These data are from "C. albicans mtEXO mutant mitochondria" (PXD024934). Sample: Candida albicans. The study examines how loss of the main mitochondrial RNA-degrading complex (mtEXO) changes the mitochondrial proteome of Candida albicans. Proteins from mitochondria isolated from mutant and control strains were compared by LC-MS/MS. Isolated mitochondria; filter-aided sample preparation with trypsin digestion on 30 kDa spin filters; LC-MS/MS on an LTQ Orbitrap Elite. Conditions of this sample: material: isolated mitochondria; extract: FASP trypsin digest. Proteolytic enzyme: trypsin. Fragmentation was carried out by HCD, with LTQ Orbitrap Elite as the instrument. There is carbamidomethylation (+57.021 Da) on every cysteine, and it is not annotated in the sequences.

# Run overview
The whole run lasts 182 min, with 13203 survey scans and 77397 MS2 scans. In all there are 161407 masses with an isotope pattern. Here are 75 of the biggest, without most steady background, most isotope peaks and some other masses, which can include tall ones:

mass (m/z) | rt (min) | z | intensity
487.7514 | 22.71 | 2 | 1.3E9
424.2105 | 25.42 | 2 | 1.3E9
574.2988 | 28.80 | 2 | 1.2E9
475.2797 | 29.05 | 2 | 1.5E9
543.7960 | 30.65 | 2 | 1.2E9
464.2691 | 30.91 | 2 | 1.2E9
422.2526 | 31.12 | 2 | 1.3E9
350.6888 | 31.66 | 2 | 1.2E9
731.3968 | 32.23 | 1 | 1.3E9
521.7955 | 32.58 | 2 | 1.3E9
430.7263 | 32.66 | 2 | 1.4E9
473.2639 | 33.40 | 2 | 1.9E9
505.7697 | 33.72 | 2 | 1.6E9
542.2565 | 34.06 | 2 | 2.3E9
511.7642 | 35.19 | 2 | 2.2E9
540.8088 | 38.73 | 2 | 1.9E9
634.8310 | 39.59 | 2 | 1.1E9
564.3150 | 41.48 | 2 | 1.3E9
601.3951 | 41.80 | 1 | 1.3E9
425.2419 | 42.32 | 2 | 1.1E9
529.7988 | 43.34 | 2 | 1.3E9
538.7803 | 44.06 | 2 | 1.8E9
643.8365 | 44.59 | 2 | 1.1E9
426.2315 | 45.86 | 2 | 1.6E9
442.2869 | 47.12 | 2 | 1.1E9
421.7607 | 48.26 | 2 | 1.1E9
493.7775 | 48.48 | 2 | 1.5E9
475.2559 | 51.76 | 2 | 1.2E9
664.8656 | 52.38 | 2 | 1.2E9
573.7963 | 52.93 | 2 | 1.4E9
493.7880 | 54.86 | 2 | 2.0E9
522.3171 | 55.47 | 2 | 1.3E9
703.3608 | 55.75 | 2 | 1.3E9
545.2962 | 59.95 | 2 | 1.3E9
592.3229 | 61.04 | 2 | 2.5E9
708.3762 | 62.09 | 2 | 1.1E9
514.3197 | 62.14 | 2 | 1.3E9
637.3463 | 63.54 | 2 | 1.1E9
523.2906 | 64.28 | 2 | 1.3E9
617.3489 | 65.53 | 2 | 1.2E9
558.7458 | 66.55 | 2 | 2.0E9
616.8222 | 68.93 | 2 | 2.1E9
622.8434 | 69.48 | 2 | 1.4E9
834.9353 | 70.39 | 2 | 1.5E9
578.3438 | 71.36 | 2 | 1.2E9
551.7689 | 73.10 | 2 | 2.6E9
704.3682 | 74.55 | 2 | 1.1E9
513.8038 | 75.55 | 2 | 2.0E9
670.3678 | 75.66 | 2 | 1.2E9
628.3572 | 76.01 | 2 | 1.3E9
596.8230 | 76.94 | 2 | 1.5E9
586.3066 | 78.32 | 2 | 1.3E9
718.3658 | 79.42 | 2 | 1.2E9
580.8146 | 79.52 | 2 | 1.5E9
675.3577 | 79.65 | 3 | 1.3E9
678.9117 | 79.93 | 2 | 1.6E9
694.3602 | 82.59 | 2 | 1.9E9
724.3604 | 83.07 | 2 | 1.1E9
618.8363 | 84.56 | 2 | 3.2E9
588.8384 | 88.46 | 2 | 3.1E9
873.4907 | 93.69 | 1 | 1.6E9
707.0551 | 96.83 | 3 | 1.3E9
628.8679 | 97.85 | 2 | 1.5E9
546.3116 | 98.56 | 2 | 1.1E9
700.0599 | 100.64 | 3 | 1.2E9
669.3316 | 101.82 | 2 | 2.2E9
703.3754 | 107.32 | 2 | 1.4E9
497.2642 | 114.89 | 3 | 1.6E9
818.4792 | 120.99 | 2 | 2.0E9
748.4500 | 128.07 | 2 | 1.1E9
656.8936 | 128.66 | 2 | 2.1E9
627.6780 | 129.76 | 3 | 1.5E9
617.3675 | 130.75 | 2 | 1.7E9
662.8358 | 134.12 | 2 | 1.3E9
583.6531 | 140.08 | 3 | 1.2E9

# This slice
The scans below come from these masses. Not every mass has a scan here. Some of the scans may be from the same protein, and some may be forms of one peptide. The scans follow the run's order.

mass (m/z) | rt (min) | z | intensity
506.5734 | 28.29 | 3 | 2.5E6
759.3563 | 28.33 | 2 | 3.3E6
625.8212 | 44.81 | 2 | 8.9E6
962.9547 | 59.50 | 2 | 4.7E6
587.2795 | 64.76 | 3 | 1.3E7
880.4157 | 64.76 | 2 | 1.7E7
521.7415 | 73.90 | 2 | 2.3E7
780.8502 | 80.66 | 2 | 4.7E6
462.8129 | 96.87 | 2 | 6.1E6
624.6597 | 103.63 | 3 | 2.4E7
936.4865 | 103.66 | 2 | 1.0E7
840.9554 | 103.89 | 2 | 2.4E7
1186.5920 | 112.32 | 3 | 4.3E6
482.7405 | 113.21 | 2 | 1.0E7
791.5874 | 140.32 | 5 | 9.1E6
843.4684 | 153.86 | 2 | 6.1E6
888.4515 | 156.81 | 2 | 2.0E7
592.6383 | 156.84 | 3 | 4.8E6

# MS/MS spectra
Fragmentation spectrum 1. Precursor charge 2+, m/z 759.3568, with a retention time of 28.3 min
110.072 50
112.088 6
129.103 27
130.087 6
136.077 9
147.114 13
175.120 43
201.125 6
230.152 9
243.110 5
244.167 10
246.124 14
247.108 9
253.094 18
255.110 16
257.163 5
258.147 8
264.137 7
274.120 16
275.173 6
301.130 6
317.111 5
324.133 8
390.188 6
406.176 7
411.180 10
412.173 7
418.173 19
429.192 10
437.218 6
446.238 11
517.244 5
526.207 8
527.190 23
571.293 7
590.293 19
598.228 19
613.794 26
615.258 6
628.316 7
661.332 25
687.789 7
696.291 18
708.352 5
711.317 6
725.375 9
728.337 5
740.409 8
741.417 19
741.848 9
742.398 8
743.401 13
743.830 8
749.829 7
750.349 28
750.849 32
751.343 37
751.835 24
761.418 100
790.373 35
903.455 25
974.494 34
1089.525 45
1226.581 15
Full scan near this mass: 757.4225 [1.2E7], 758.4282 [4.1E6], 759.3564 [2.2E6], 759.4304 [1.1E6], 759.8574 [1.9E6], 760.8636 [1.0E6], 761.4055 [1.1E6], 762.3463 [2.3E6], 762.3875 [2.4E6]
Fragment matches: y1+ at 175.12, y4+ at 446.24, y6+ at 590.29, y7+ at 661.33, y8+ at 790.37, y9+ at 903.46, y10+ at 974.49, y11+ at 1089.53, y12+ at 1226.58, y12++ at 613.79, b3+ at 429.19, b5+ at 615.26, b6+ at 728.34, b2-H2O+ at 274.12, b3-H2O+ at 411.18, b4-H2O+ at 526.21, b4-NH3+ at 527.19, b5-NH3+ at 598.23, b6-NH3+ at 711.32, a2+ at 264.14, precursor-H2O++ at 750.35, precursor-NH3++ at 750.85, int(HD) at 253.09, int(YH) at 301.13, int(HDA) at 324.13, int(HDAI) at 437.22, immonium H at 110.07, immonium R-NH3 at 112.09, immonium Y at 136.08
Proposed peptide: QYHDAIEAGSPSSR
Confidence: high, 99%
From: Histidine biosynthesis trifunctional protein (HIS4, A0A1D8PKY7)

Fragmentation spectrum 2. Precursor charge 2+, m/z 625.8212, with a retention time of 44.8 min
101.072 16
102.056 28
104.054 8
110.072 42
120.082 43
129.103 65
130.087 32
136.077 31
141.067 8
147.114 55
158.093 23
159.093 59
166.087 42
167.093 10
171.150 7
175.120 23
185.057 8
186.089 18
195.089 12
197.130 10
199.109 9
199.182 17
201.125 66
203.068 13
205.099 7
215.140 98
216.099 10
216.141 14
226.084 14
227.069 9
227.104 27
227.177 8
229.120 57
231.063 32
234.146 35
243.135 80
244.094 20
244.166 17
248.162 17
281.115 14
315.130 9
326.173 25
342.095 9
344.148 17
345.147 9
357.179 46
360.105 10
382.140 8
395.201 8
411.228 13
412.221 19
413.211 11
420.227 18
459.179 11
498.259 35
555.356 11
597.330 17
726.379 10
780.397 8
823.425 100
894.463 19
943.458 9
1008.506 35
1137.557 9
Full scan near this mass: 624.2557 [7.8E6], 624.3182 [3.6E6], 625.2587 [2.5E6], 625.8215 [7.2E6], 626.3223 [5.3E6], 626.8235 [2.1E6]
Fragment matches: y1+ at 147.11, y2+ at 248.16, y3+ at 411.23, y4+ at 498.26, y5+ at 597.33, y6+ at 726.38, y7+ at 823.43, y7++ at 412.22, y8+ at 894.46, y9+ at 1008.51, y10+ at 1137.56, b2+ at 243.14, b3+ at 357.18, y1-H2O+ at 129.10, y1-NH3+ at 130.09, a2+ at 215.14, int(ENA) at 315.13, int(PEV) at 326.17, immonium E at 102.06, immonium Y at 136.08
Proposed peptide: LENAPEVSYTK
Confidence: high, 99%
From: Histidine biosynthesis trifunctional protein (HIS4, A0A1D8PKY7)

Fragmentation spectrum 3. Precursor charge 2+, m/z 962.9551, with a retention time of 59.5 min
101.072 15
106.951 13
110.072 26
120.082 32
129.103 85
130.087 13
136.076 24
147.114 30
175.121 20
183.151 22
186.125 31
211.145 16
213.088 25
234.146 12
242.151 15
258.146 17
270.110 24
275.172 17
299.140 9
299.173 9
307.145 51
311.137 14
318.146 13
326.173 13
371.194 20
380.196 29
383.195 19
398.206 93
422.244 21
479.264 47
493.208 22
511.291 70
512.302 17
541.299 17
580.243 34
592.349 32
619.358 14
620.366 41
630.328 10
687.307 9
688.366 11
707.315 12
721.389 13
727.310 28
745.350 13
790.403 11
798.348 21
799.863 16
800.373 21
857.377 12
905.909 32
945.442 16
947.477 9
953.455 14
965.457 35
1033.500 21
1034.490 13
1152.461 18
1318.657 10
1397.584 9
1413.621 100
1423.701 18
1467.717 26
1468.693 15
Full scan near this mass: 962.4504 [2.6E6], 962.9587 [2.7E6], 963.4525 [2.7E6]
Fragment matches: y1+ at 147.11, y2+ at 307.15, y4+ at 493.21, y5+ at 580.24, y6+ at 727.31, y7+ at 798.35, y12+ at 1413.62, y12++ at 707.32, y14++ at 799.86, y15++ at 857.38, y16++ at 905.91, b2+ at 211.15, b3+ at 326.17, b4+ at 383.20, b5+ at 511.29, y1-H2O+ at 129.10, y1-NH3+ at 130.09, b15-H2O++ at 800.37, a2+ at 183.15, precursor-H2O++ at 953.46, int(PDG) at 270.11, int(PDGK) at 398.21, immonium Q at 101.07, immonium F at 120.08
Proposed peptide: IPDGKPENQFAFSGECK via the M+1 peak
Confidence: high, 99%
From: Inorganic pyrophosphatase (IPP1, P83777)

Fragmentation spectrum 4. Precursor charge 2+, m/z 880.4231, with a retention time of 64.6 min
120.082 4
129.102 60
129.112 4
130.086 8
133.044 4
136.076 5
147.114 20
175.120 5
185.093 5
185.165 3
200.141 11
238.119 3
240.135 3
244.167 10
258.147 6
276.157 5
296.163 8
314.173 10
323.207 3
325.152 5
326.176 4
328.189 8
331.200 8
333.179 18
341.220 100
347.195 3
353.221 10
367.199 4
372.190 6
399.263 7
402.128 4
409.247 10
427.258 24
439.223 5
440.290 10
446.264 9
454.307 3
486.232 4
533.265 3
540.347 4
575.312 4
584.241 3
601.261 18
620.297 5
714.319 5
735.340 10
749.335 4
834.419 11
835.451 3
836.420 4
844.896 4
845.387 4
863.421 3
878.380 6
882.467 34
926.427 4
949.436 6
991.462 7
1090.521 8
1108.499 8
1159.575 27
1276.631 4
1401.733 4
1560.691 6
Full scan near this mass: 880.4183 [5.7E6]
Fragment matches: y1+ at 147.11, y2+ at 276.16, y3+ at 333.18, y4+ at 446.26, y5+ at 575.31, y6+ at 735.34, y8+ at 949.44, y10+ at 1159.58, y14+ at 1560.69, y15++ at 844.90, b2+ at 200.14, b4+ at 372.19, b5+ at 486.23, b6+ at 601.26, b9+ at 926.43, y1-H2O+ at 129.10, y1-NH3+ at 130.09, y2-H2O+ at 258.15, b3-NH3+ at 240.14, int(LDV) at 328.19, int(GDND) at 402.13, int(PLDVCE) at 714.32, immonium C(cam) at 133.04
Proposed peptide: AKGDNDPLDVCEIGEK
Confidence: fairly high, 90%
From: Inorganic pyrophosphatase (IPP1, P83777)

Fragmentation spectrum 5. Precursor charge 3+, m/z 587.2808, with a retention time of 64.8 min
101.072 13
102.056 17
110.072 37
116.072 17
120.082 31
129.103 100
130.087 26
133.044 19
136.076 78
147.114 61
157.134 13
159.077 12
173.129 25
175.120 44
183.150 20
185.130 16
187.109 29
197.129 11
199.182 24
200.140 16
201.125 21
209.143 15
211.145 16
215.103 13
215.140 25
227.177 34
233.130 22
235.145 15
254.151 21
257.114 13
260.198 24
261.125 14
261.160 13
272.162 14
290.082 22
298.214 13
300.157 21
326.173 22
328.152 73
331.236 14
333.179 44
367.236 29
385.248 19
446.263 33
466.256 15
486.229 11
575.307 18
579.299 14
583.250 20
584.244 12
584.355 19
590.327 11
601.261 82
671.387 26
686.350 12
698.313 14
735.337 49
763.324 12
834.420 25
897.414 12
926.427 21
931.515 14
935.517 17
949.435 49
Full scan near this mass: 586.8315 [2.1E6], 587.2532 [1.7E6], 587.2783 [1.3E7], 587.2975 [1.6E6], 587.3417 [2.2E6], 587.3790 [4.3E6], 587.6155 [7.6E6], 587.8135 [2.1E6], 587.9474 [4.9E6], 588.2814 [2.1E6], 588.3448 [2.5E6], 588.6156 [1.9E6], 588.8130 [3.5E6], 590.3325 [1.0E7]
Same neutral mass as scan 4, at another charge and at about the same time. Shared peaks include that scan's b6+, b9+, y1+, y3+, y4+, y5+, y6+ and y8+.
Fragment matches: y1+ at 147.11, y3+ at 333.18, y4+ at 446.26, y5+ at 575.31, y6+ at 735.34, y8+ at 949.44, b2+ at 200.14, b5+ at 486.23, b6+ at 601.26, b7+ at 698.31, b9+ at 926.43, y1-H2O+ at 129.10, y1-NH3+ at 130.09, b3-H2O++ at 120.08, b6-H2O+ at 583.25, int(EIG) at 300.16, int(DPL) at 326.17, immonium E at 102.06, immonium C(cam) at 133.04
Proposed peptide: AKGDNDPLDVCEIGEK
Confidence: high, 99%
From: Inorganic pyrophosphatase (IPP1, P83777)

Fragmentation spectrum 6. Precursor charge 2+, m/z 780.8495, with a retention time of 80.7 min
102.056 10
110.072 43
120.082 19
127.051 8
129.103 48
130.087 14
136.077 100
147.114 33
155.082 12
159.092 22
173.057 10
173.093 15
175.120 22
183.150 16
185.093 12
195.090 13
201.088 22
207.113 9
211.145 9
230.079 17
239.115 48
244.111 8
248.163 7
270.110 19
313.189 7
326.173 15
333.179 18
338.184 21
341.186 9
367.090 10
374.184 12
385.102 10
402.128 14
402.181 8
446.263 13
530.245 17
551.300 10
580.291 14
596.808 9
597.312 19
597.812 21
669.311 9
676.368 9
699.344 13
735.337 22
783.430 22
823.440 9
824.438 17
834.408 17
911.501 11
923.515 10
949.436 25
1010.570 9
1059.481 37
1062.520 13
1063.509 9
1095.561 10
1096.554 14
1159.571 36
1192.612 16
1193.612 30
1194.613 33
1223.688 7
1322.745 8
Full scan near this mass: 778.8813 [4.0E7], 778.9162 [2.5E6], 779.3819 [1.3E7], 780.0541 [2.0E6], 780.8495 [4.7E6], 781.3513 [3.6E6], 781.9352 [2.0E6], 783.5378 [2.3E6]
Against scan 5, this peptide measures about 199.14 Da lighter. Shared peaks include that scan's y1+, y3+, y4+, y6+ and y8+. Shifted by that mass: scan 5's b6+ to 402.13 (b4+ here).
Fragment matches: y1+ at 147.11, y3+ at 333.18, y4+ at 446.26, y6+ at 735.34, y7+ at 834.41, y8+ at 949.44, y9+ at 1062.52, y10+ at 1159.57, y10++ at 580.29, b2+ at 173.06, b4+ at 402.13, y1-H2O+ at 129.10, y1-NH3+ at 130.09, b4-NH3+ at 385.10, int(DPL) at 326.17, immonium E at 102.06
Proposed peptide: GDNDPLDVCEIGEK
Confidence: high, 99%
From: Inorganic pyrophosphatase (IPP1, P83777)

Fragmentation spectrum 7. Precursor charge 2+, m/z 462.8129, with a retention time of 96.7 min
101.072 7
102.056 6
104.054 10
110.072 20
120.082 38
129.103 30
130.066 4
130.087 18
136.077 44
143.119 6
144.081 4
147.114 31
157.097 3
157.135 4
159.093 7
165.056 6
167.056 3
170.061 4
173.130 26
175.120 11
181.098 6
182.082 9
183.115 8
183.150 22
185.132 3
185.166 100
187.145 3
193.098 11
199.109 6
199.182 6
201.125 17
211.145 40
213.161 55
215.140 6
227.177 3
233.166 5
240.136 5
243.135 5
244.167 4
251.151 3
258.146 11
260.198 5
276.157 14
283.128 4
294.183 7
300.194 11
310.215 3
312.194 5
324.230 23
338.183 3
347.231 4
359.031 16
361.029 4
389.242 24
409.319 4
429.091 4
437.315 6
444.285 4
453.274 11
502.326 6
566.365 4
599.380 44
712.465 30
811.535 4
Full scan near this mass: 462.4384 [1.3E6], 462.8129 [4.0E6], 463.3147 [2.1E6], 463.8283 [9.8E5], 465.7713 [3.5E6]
Fragment matches: y1+ at 147.11, y2+ at 276.16, y3+ at 389.24, y4+ at 502.33, y5+ at 599.38, y5++ at 300.19, y6+ at 712.47, y7+ at 811.54, b2+ at 213.16, y1-H2O+ at 129.10, y1-NH3+ at 130.09, y2-H2O+ at 258.15, a2+ at 185.17, int(LP-CO) at 183.15, int(II-CO) at 199.18, int(LP) at 211.15, int(IE-CO) at 215.14, int(II) at 227.18, int(IE) at 243.14, int(VLP) at 310.22, int(LPI) at 324.23, int(LPII) at 437.32, int(PIIE) at 453.27, immonium E at 102.06
Proposed peptide: LVLPIIEK
Confidence: high, 99%
From: Histidine biosynthesis trifunctional protein (HIS4, A0A1D8PKY7)

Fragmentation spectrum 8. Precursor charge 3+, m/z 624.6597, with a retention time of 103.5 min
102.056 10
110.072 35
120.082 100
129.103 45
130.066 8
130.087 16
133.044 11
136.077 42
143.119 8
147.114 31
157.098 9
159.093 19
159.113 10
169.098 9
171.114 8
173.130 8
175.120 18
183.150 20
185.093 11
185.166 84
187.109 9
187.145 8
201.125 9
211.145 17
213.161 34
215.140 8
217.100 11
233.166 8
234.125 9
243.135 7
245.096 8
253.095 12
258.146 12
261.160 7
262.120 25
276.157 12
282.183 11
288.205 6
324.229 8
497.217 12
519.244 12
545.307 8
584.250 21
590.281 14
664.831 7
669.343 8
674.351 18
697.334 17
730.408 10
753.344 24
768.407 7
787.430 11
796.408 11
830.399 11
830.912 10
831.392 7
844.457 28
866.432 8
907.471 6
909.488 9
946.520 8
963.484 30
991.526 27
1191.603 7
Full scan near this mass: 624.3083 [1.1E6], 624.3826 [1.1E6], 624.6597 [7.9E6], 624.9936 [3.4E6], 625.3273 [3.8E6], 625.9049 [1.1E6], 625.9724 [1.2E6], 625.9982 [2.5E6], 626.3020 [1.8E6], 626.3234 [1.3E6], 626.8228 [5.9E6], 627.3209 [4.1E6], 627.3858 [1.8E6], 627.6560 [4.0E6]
Fragment matches: y1+ at 147.11, y2+ at 276.16, y4+ at 519.24, y5+ at 590.28, y6+ at 753.34, y7+ at 866.43, y8+ at 963.48, y10+ at 1191.60, y11++ at 664.83, b2+ at 213.16, b7+ at 796.41, b8+ at 909.49, y1-H2O+ at 129.10, y1-NH3+ at 130.09, y2-H2O+ at 258.15, b3-H2O+ at 282.18, a2+ at 185.17, a7+ at 768.41, int(SP-CO) at 157.10, int(VS-CO) at 159.11, int(VS-H2O) at 169.10, int(IP-CO) at 183.15, int(SP) at 185.09, int(VS) at 187.11, int(IP) at 211.15, int(HD) at 253.10, int(IPL) at 324.23, int(PFHD) at 497.22, immonium E at 102.06, immonium H at 110.07, immonium F at 120.08, immonium Y at 136.08
Proposed peptide: LVSPFHDIPLYANEEK
Confidence: high, 99%
From: Inorganic pyrophosphatase (IPP1, P83777)

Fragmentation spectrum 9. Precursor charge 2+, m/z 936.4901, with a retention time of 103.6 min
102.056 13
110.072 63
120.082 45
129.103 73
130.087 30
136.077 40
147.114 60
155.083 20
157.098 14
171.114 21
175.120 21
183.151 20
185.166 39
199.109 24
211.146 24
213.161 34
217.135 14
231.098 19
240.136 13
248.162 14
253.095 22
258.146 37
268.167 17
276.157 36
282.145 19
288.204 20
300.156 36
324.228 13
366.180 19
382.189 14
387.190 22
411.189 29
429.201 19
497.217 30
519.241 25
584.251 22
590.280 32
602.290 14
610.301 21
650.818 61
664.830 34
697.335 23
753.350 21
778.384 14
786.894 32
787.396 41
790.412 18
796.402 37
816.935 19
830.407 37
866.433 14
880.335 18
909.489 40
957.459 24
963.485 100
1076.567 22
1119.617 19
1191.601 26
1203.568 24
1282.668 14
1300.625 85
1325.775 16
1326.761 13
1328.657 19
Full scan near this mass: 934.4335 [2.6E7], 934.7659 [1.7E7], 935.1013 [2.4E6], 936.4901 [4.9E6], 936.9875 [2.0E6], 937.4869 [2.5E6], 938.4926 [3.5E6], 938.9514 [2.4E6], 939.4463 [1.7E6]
The same neutral mass as scan 8, in a different charge state and at about the same time. Shared peaks include scan 8's y2+, y4+, y5+, y6+, y7+, y8+, y10+ and y11++.
Fragment matches: y1+ at 147.11, y2+ at 276.16, y4+ at 519.24, y5+ at 590.28, y6+ at 753.35, y7+ at 866.43, y8+ at 963.49, y9+ at 1076.57, y10+ at 1191.60, y11+ at 1328.66, y11++ at 664.83, y13++ at 786.89, y14++ at 830.41, b2+ at 213.16, b7+ at 796.40, b8+ at 909.49, b10+ at 1119.62, y1-H2O+ at 129.10, y1-NH3+ at 130.09, y2-H2O+ at 258.15, y3-H2O+ at 387.19, b7-H2O+ at 778.38, a2+ at 185.17, int(IP-CO) at 183.15, int(IP) at 211.15, int(HD) at 253.10, int(IPL) at 324.23, int(HDI) at 366.18, int(PFH) at 382.19, int(PFHD) at 497.22, int(PFHDI) at 610.30, immonium E at 102.06, immonium H at 110.07, immonium F at 120.08, immonium Y at 136.08, y13++ isotope at 787.40
Proposed peptide: LVSPFHDIPLYANEEK
Confidence: high, 99%
From: Inorganic pyrophosphatase (IPP1, P83777)

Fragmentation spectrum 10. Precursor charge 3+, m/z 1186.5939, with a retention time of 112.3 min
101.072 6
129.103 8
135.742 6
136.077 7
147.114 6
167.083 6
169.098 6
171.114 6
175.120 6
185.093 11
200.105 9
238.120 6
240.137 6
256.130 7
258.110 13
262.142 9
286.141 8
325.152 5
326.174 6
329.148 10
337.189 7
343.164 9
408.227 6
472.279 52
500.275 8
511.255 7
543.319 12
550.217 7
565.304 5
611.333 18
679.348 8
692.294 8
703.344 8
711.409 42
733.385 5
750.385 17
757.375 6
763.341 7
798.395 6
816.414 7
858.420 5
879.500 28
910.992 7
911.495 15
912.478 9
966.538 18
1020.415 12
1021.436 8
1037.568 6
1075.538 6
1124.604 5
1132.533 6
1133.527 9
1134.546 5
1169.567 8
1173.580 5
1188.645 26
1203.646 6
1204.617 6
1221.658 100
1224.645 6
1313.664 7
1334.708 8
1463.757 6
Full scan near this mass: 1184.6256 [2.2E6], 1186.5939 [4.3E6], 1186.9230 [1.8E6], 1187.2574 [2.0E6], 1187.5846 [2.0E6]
Fragment matches: y1+ at 147.11, y2+ at 262.14, y4+ at 472.28, y5+ at 543.32, y7+ at 711.41, y9+ at 879.50, y10+ at 966.54, y11+ at 1037.57, y12+ at 1124.60, y13+ at 1221.66, y13++ at 611.33, b2+ at 171.11, b3+ at 286.14, b5+ at 500.28, b8+ at 816.41, b12+ at 1204.62, y1-H2O+ at 129.10, y13-H2O+ at 1203.65, b8-H2O+ at 798.40, b9-H2O+ at 911.50, b9-NH3+ at 912.48, int(PS-H2O) at 167.08, int(PA) at 169.10, int(PS) at 185.09, int(AQ) at 200.11, int(PSA-H2O) at 238.12, int(APA) at 240.14, int(PSA) at 256.13, int(QE) at 258.11, int(PID) at 326.17, int(AQE) at 329.15, int(PAPA) at 337.19, int(PSAS) at 343.16, int(PAPAA) at 408.23, int(PSASPA) at 511.26, int(PSYSD) at 550.22, int(PAAPID) at 565.30, immonium Q at 101.07, immonium Y at 136.08
Proposed peptide: GIDLTNTTLSSTPSYSDAAAQEIPSASPAPAAPIDK
Confidence: fairly high, 90%
From: Inorganic pyrophosphatase (IPP1, P83777)

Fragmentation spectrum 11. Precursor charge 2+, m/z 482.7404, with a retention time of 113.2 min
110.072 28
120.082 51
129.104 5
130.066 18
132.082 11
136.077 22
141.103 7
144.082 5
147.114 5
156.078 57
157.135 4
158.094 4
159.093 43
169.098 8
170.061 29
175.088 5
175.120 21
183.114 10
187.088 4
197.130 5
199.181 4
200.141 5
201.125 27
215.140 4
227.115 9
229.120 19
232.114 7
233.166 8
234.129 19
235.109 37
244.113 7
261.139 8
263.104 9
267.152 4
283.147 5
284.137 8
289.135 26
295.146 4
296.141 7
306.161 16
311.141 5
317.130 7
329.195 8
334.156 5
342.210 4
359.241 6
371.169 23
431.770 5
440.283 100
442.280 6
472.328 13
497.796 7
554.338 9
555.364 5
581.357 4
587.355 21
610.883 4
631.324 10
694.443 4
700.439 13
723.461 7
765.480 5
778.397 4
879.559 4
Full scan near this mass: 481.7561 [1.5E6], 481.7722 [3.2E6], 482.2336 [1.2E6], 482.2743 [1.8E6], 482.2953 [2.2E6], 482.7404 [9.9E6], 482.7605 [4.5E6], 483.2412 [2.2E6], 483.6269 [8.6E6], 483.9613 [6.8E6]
Fragment matches: y1+ at 156.08, y2+ at 227.12, y3+ at 284.14, y4+ at 371.17, y6+ at 631.32, y7+ at 778.40, b2+ at 334.16, a2+ at 306.16, immonium H at 110.07, immonium F at 120.08, immonium W at 159.09
Proposed peptide: WFFISGAH
Confidence: high, 99%
From: Inorganic pyrophosphatase (IPP1, P83777)
Another precursor seems to contribute: DFIDIAIR (2+), giving y1+ at 175.12, b2+ at 263.10, y3+ at 359.24, y4+ at 472.33, y5+ at 587.36, y6+ at 700.44

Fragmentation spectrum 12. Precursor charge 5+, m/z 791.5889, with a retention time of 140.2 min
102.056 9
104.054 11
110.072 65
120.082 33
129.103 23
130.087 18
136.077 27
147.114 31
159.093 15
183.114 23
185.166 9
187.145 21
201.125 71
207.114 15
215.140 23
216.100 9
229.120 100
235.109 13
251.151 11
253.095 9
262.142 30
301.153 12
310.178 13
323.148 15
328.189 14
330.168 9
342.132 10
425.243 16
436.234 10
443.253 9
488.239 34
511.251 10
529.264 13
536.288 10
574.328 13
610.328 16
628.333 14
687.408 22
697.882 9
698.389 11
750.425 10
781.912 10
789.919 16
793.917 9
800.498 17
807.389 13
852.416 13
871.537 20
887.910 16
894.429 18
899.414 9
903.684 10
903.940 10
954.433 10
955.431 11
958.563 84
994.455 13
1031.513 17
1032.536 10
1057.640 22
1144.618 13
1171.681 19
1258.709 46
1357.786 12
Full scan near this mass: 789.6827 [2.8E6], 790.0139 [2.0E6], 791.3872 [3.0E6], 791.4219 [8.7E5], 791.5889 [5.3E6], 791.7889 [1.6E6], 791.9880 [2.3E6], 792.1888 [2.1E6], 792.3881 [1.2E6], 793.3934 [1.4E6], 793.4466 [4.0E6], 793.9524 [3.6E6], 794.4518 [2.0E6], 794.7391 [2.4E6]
Fragment matches: y1+ at 147.11, y2+ at 262.14, y4+ at 488.24, y7+ at 807.39, y8+ at 894.43, y16++ at 887.91, y26+++ at 954.43, b2+ at 229.12, b4+ at 443.25, y1-H2O+ at 129.10, y1-NH3+ at 130.09, b4-H2O+ at 425.24, a2+ at 201.13, int(IT-CO) at 187.15, int(SF-CO) at 207.11, int(IT) at 215.14, int(SF) at 235.11, int(HL) at 251.15, int(DH) at 253.10, int(DIT) at 330.17, int(PED) at 342.13, immonium E at 102.06, immonium H at 110.07, immonium F at 120.08, immonium Y at 136.08, immonium W at 159.09
Proposed peptide: LDITIVADHLPGDIDHTYTSPFAGANWHSFATPEDK via the M+2 peak
Confidence: fairly high, 90%
From: Dao1p (DAO1, A0A1D8PD33)

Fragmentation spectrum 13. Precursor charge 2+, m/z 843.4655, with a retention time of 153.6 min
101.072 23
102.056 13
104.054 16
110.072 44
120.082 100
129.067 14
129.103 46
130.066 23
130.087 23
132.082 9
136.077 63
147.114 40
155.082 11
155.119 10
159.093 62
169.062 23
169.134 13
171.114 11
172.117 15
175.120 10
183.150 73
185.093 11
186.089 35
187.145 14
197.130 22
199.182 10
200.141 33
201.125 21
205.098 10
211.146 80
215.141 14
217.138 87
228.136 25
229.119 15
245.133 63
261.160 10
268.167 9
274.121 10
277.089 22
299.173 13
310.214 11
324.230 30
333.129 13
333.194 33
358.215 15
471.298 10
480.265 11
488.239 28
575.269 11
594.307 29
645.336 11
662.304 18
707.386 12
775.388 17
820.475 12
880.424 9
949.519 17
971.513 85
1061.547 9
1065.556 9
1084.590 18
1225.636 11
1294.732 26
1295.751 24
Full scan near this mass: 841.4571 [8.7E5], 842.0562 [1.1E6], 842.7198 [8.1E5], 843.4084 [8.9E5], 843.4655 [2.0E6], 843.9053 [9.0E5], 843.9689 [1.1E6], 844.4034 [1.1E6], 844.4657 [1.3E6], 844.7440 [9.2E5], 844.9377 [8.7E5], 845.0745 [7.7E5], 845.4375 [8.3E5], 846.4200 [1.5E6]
Fragment matches: y1+ at 147.11, y4+ at 488.24, y5+ at 575.27, y6+ at 662.30, y7+ at 775.39, y9+ at 971.51, y10+ at 1084.59, y12+ at 1294.73, b2+ at 245.13, b12+ at 1295.75, y1-H2O+ at 129.10, y1-NH3+ at 130.09, a2+ at 217.14, int(LPV) at 310.21, int(PIL) at 324.23, int(IFP) at 358.22, int(IFPI) at 471.30, immonium E at 102.06, immonium M at 104.05, immonium F at 120.08
Proposed peptide: MIFPILPVISSPEDK
Confidence: high, 99%
From: Histidine biosynthesis trifunctional protein (HIS4, A0A1D8PKY7)
Another precursor seems to contribute: GQM[Oxidation]EFQELINFWK (2+), giving b2+ at 186.09, y2+ at 333.19, y3+ at 480.27, y4+ at 594.31, y6+ at 820.48, y7+ at 949.52

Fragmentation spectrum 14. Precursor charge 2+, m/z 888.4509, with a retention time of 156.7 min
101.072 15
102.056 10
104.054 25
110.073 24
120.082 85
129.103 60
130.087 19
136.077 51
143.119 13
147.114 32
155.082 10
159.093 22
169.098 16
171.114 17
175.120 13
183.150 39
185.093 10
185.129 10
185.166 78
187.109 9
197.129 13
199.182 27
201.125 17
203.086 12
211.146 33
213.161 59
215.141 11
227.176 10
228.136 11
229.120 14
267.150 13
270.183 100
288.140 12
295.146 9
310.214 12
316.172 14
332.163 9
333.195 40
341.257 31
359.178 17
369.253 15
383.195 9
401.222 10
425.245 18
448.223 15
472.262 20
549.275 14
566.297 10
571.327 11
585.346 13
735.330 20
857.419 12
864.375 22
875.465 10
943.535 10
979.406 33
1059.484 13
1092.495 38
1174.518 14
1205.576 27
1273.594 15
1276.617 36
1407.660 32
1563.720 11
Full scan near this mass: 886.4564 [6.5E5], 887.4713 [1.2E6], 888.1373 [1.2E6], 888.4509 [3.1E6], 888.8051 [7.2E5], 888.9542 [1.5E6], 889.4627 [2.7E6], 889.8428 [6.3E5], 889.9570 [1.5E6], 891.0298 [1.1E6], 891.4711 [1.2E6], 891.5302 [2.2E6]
Fragment matches: y1+ at 147.11, y2+ at 333.20, y3+ at 448.22, y4+ at 549.28, y6+ at 735.33, y7+ at 864.38, y8+ at 979.41, y9+ at 1092.50, y10+ at 1205.58, y11+ at 1276.62, y12+ at 1407.66, b2+ at 213.16, b3+ at 270.18, b4+ at 369.25, b6+ at 571.33, y1-H2O+ at 129.10, y1-NH3+ at 130.09, a2+ at 185.17, a4+ at 341.26, int(LG-CO) at 143.12, int(LG) at 171.11, int(AL) at 185.13, int(LL-CO) at 199.18, int(LD-CO) at 201.13, int(MA) at 203.09, int(LL) at 227.18, int(LD) at 229.12, int(GVM) at 288.14, int(MAL) at 316.17, int(GVMA) at 359.18, int(LGVM) at 401.22, immonium E at 102.06, immonium M at 104.05, immonium W at 159.09
Proposed peptide: VLGVMALLDEGETDWK
Confidence: high, 99%
From: Inorganic pyrophosphatase (IPP1, P83777)

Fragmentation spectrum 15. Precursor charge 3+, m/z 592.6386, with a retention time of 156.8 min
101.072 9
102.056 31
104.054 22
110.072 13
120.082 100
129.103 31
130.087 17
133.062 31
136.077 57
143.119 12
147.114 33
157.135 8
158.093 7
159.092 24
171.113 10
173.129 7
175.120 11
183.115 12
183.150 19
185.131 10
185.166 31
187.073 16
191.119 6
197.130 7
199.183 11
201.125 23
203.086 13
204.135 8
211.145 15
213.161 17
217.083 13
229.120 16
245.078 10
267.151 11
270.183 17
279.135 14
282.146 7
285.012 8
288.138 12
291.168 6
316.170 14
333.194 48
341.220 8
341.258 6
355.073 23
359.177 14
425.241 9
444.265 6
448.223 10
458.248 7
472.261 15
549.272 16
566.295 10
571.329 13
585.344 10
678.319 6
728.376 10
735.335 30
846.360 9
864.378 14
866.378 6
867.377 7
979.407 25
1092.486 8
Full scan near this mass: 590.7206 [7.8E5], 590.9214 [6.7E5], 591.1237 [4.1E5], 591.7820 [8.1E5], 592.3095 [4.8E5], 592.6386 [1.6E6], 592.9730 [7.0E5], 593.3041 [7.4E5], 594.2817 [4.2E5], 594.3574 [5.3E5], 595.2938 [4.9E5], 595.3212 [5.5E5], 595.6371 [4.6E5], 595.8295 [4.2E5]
Same neutral mass as scan 14, at another charge and at about the same time. Recurring here: that scan's y1+, y2+, y3+, y4+, y6+, y7+, y8+ and y9+.
Fragment matches: y1+ at 147.11, y2+ at 333.19, y3+ at 448.22, y4+ at 549.27, y5+ at 678.32, y6+ at 735.34, y7+ at 864.38, y8+ at 979.41, y9+ at 1092.49, b2+ at 213.16, b3+ at 270.18, b6+ at 571.33, y1-H2O+ at 129.10, y1-NH3+ at 130.09, y2-NH3+ at 316.17, y7-H2O+ at 846.36, a2+ at 185.17, int(GVM) at 288.14, int(GVMA) at 359.18, immonium E at 102.06, immonium M at 104.05, immonium W at 159.09
Proposed peptide: VLGVMALLDEGETDWK
Confidence: high, 99%
From: Inorganic pyrophosphatase (IPP1, P83777)

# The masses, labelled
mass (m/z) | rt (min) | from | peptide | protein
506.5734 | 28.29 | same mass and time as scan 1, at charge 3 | QYHDAIEAGSPSSR | HIS4
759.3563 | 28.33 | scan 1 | QYHDAIEAGSPSSR | HIS4
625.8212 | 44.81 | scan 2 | LENAPEVSYTK | HIS4
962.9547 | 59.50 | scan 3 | IPDGKPENQFAFSGECK via the M+1 peak | IPP1
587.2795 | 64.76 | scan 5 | AKGDNDPLDVCEIGEK | IPP1
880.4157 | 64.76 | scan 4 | AKGDNDPLDVCEIGEK | IPP1
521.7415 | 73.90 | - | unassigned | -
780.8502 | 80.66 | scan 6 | GDNDPLDVCEIGEK | IPP1
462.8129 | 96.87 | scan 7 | LVLPIIEK | HIS4
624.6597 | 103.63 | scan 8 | LVSPFHDIPLYANEEK | IPP1
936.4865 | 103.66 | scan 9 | LVSPFHDIPLYANEEK | IPP1
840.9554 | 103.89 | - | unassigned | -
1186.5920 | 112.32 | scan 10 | GIDLTNTTLSSTPSYSDAAAQEIPSASPAPAAPIDK | IPP1
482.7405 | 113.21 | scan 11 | WFFISGAH | IPP1
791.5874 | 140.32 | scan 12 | LDITIVADHLPGDIDHTYTSPFAGANWHSFATPEDK via the M+2 peak | DAO1
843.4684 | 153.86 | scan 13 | MIFPILPVISSPEDK | HIS4
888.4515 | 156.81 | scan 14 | VLGVMALLDEGETDWK | IPP1
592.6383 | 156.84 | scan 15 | VLGVMALLDEGETDWK | IPP1

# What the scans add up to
- Scans 1, 2, 7 and 13: 4 peptides of Histidine biosynthesis trifunctional protein (HIS4, A0A1D8PKY7). These scans cover residues 1-15, 80-93, 304-314 and 429-436 of its 838 residues.
- Scans 3, 4, 5, 6, 8, 9, 10, 11, 14 and 15: 7 peptides of Inorganic pyrophosphatase (IPP1, P83777). These scans cover residues 27-42, 114-129, 141-156, 196-212, 241-276 and 281-288 of its 288 residues.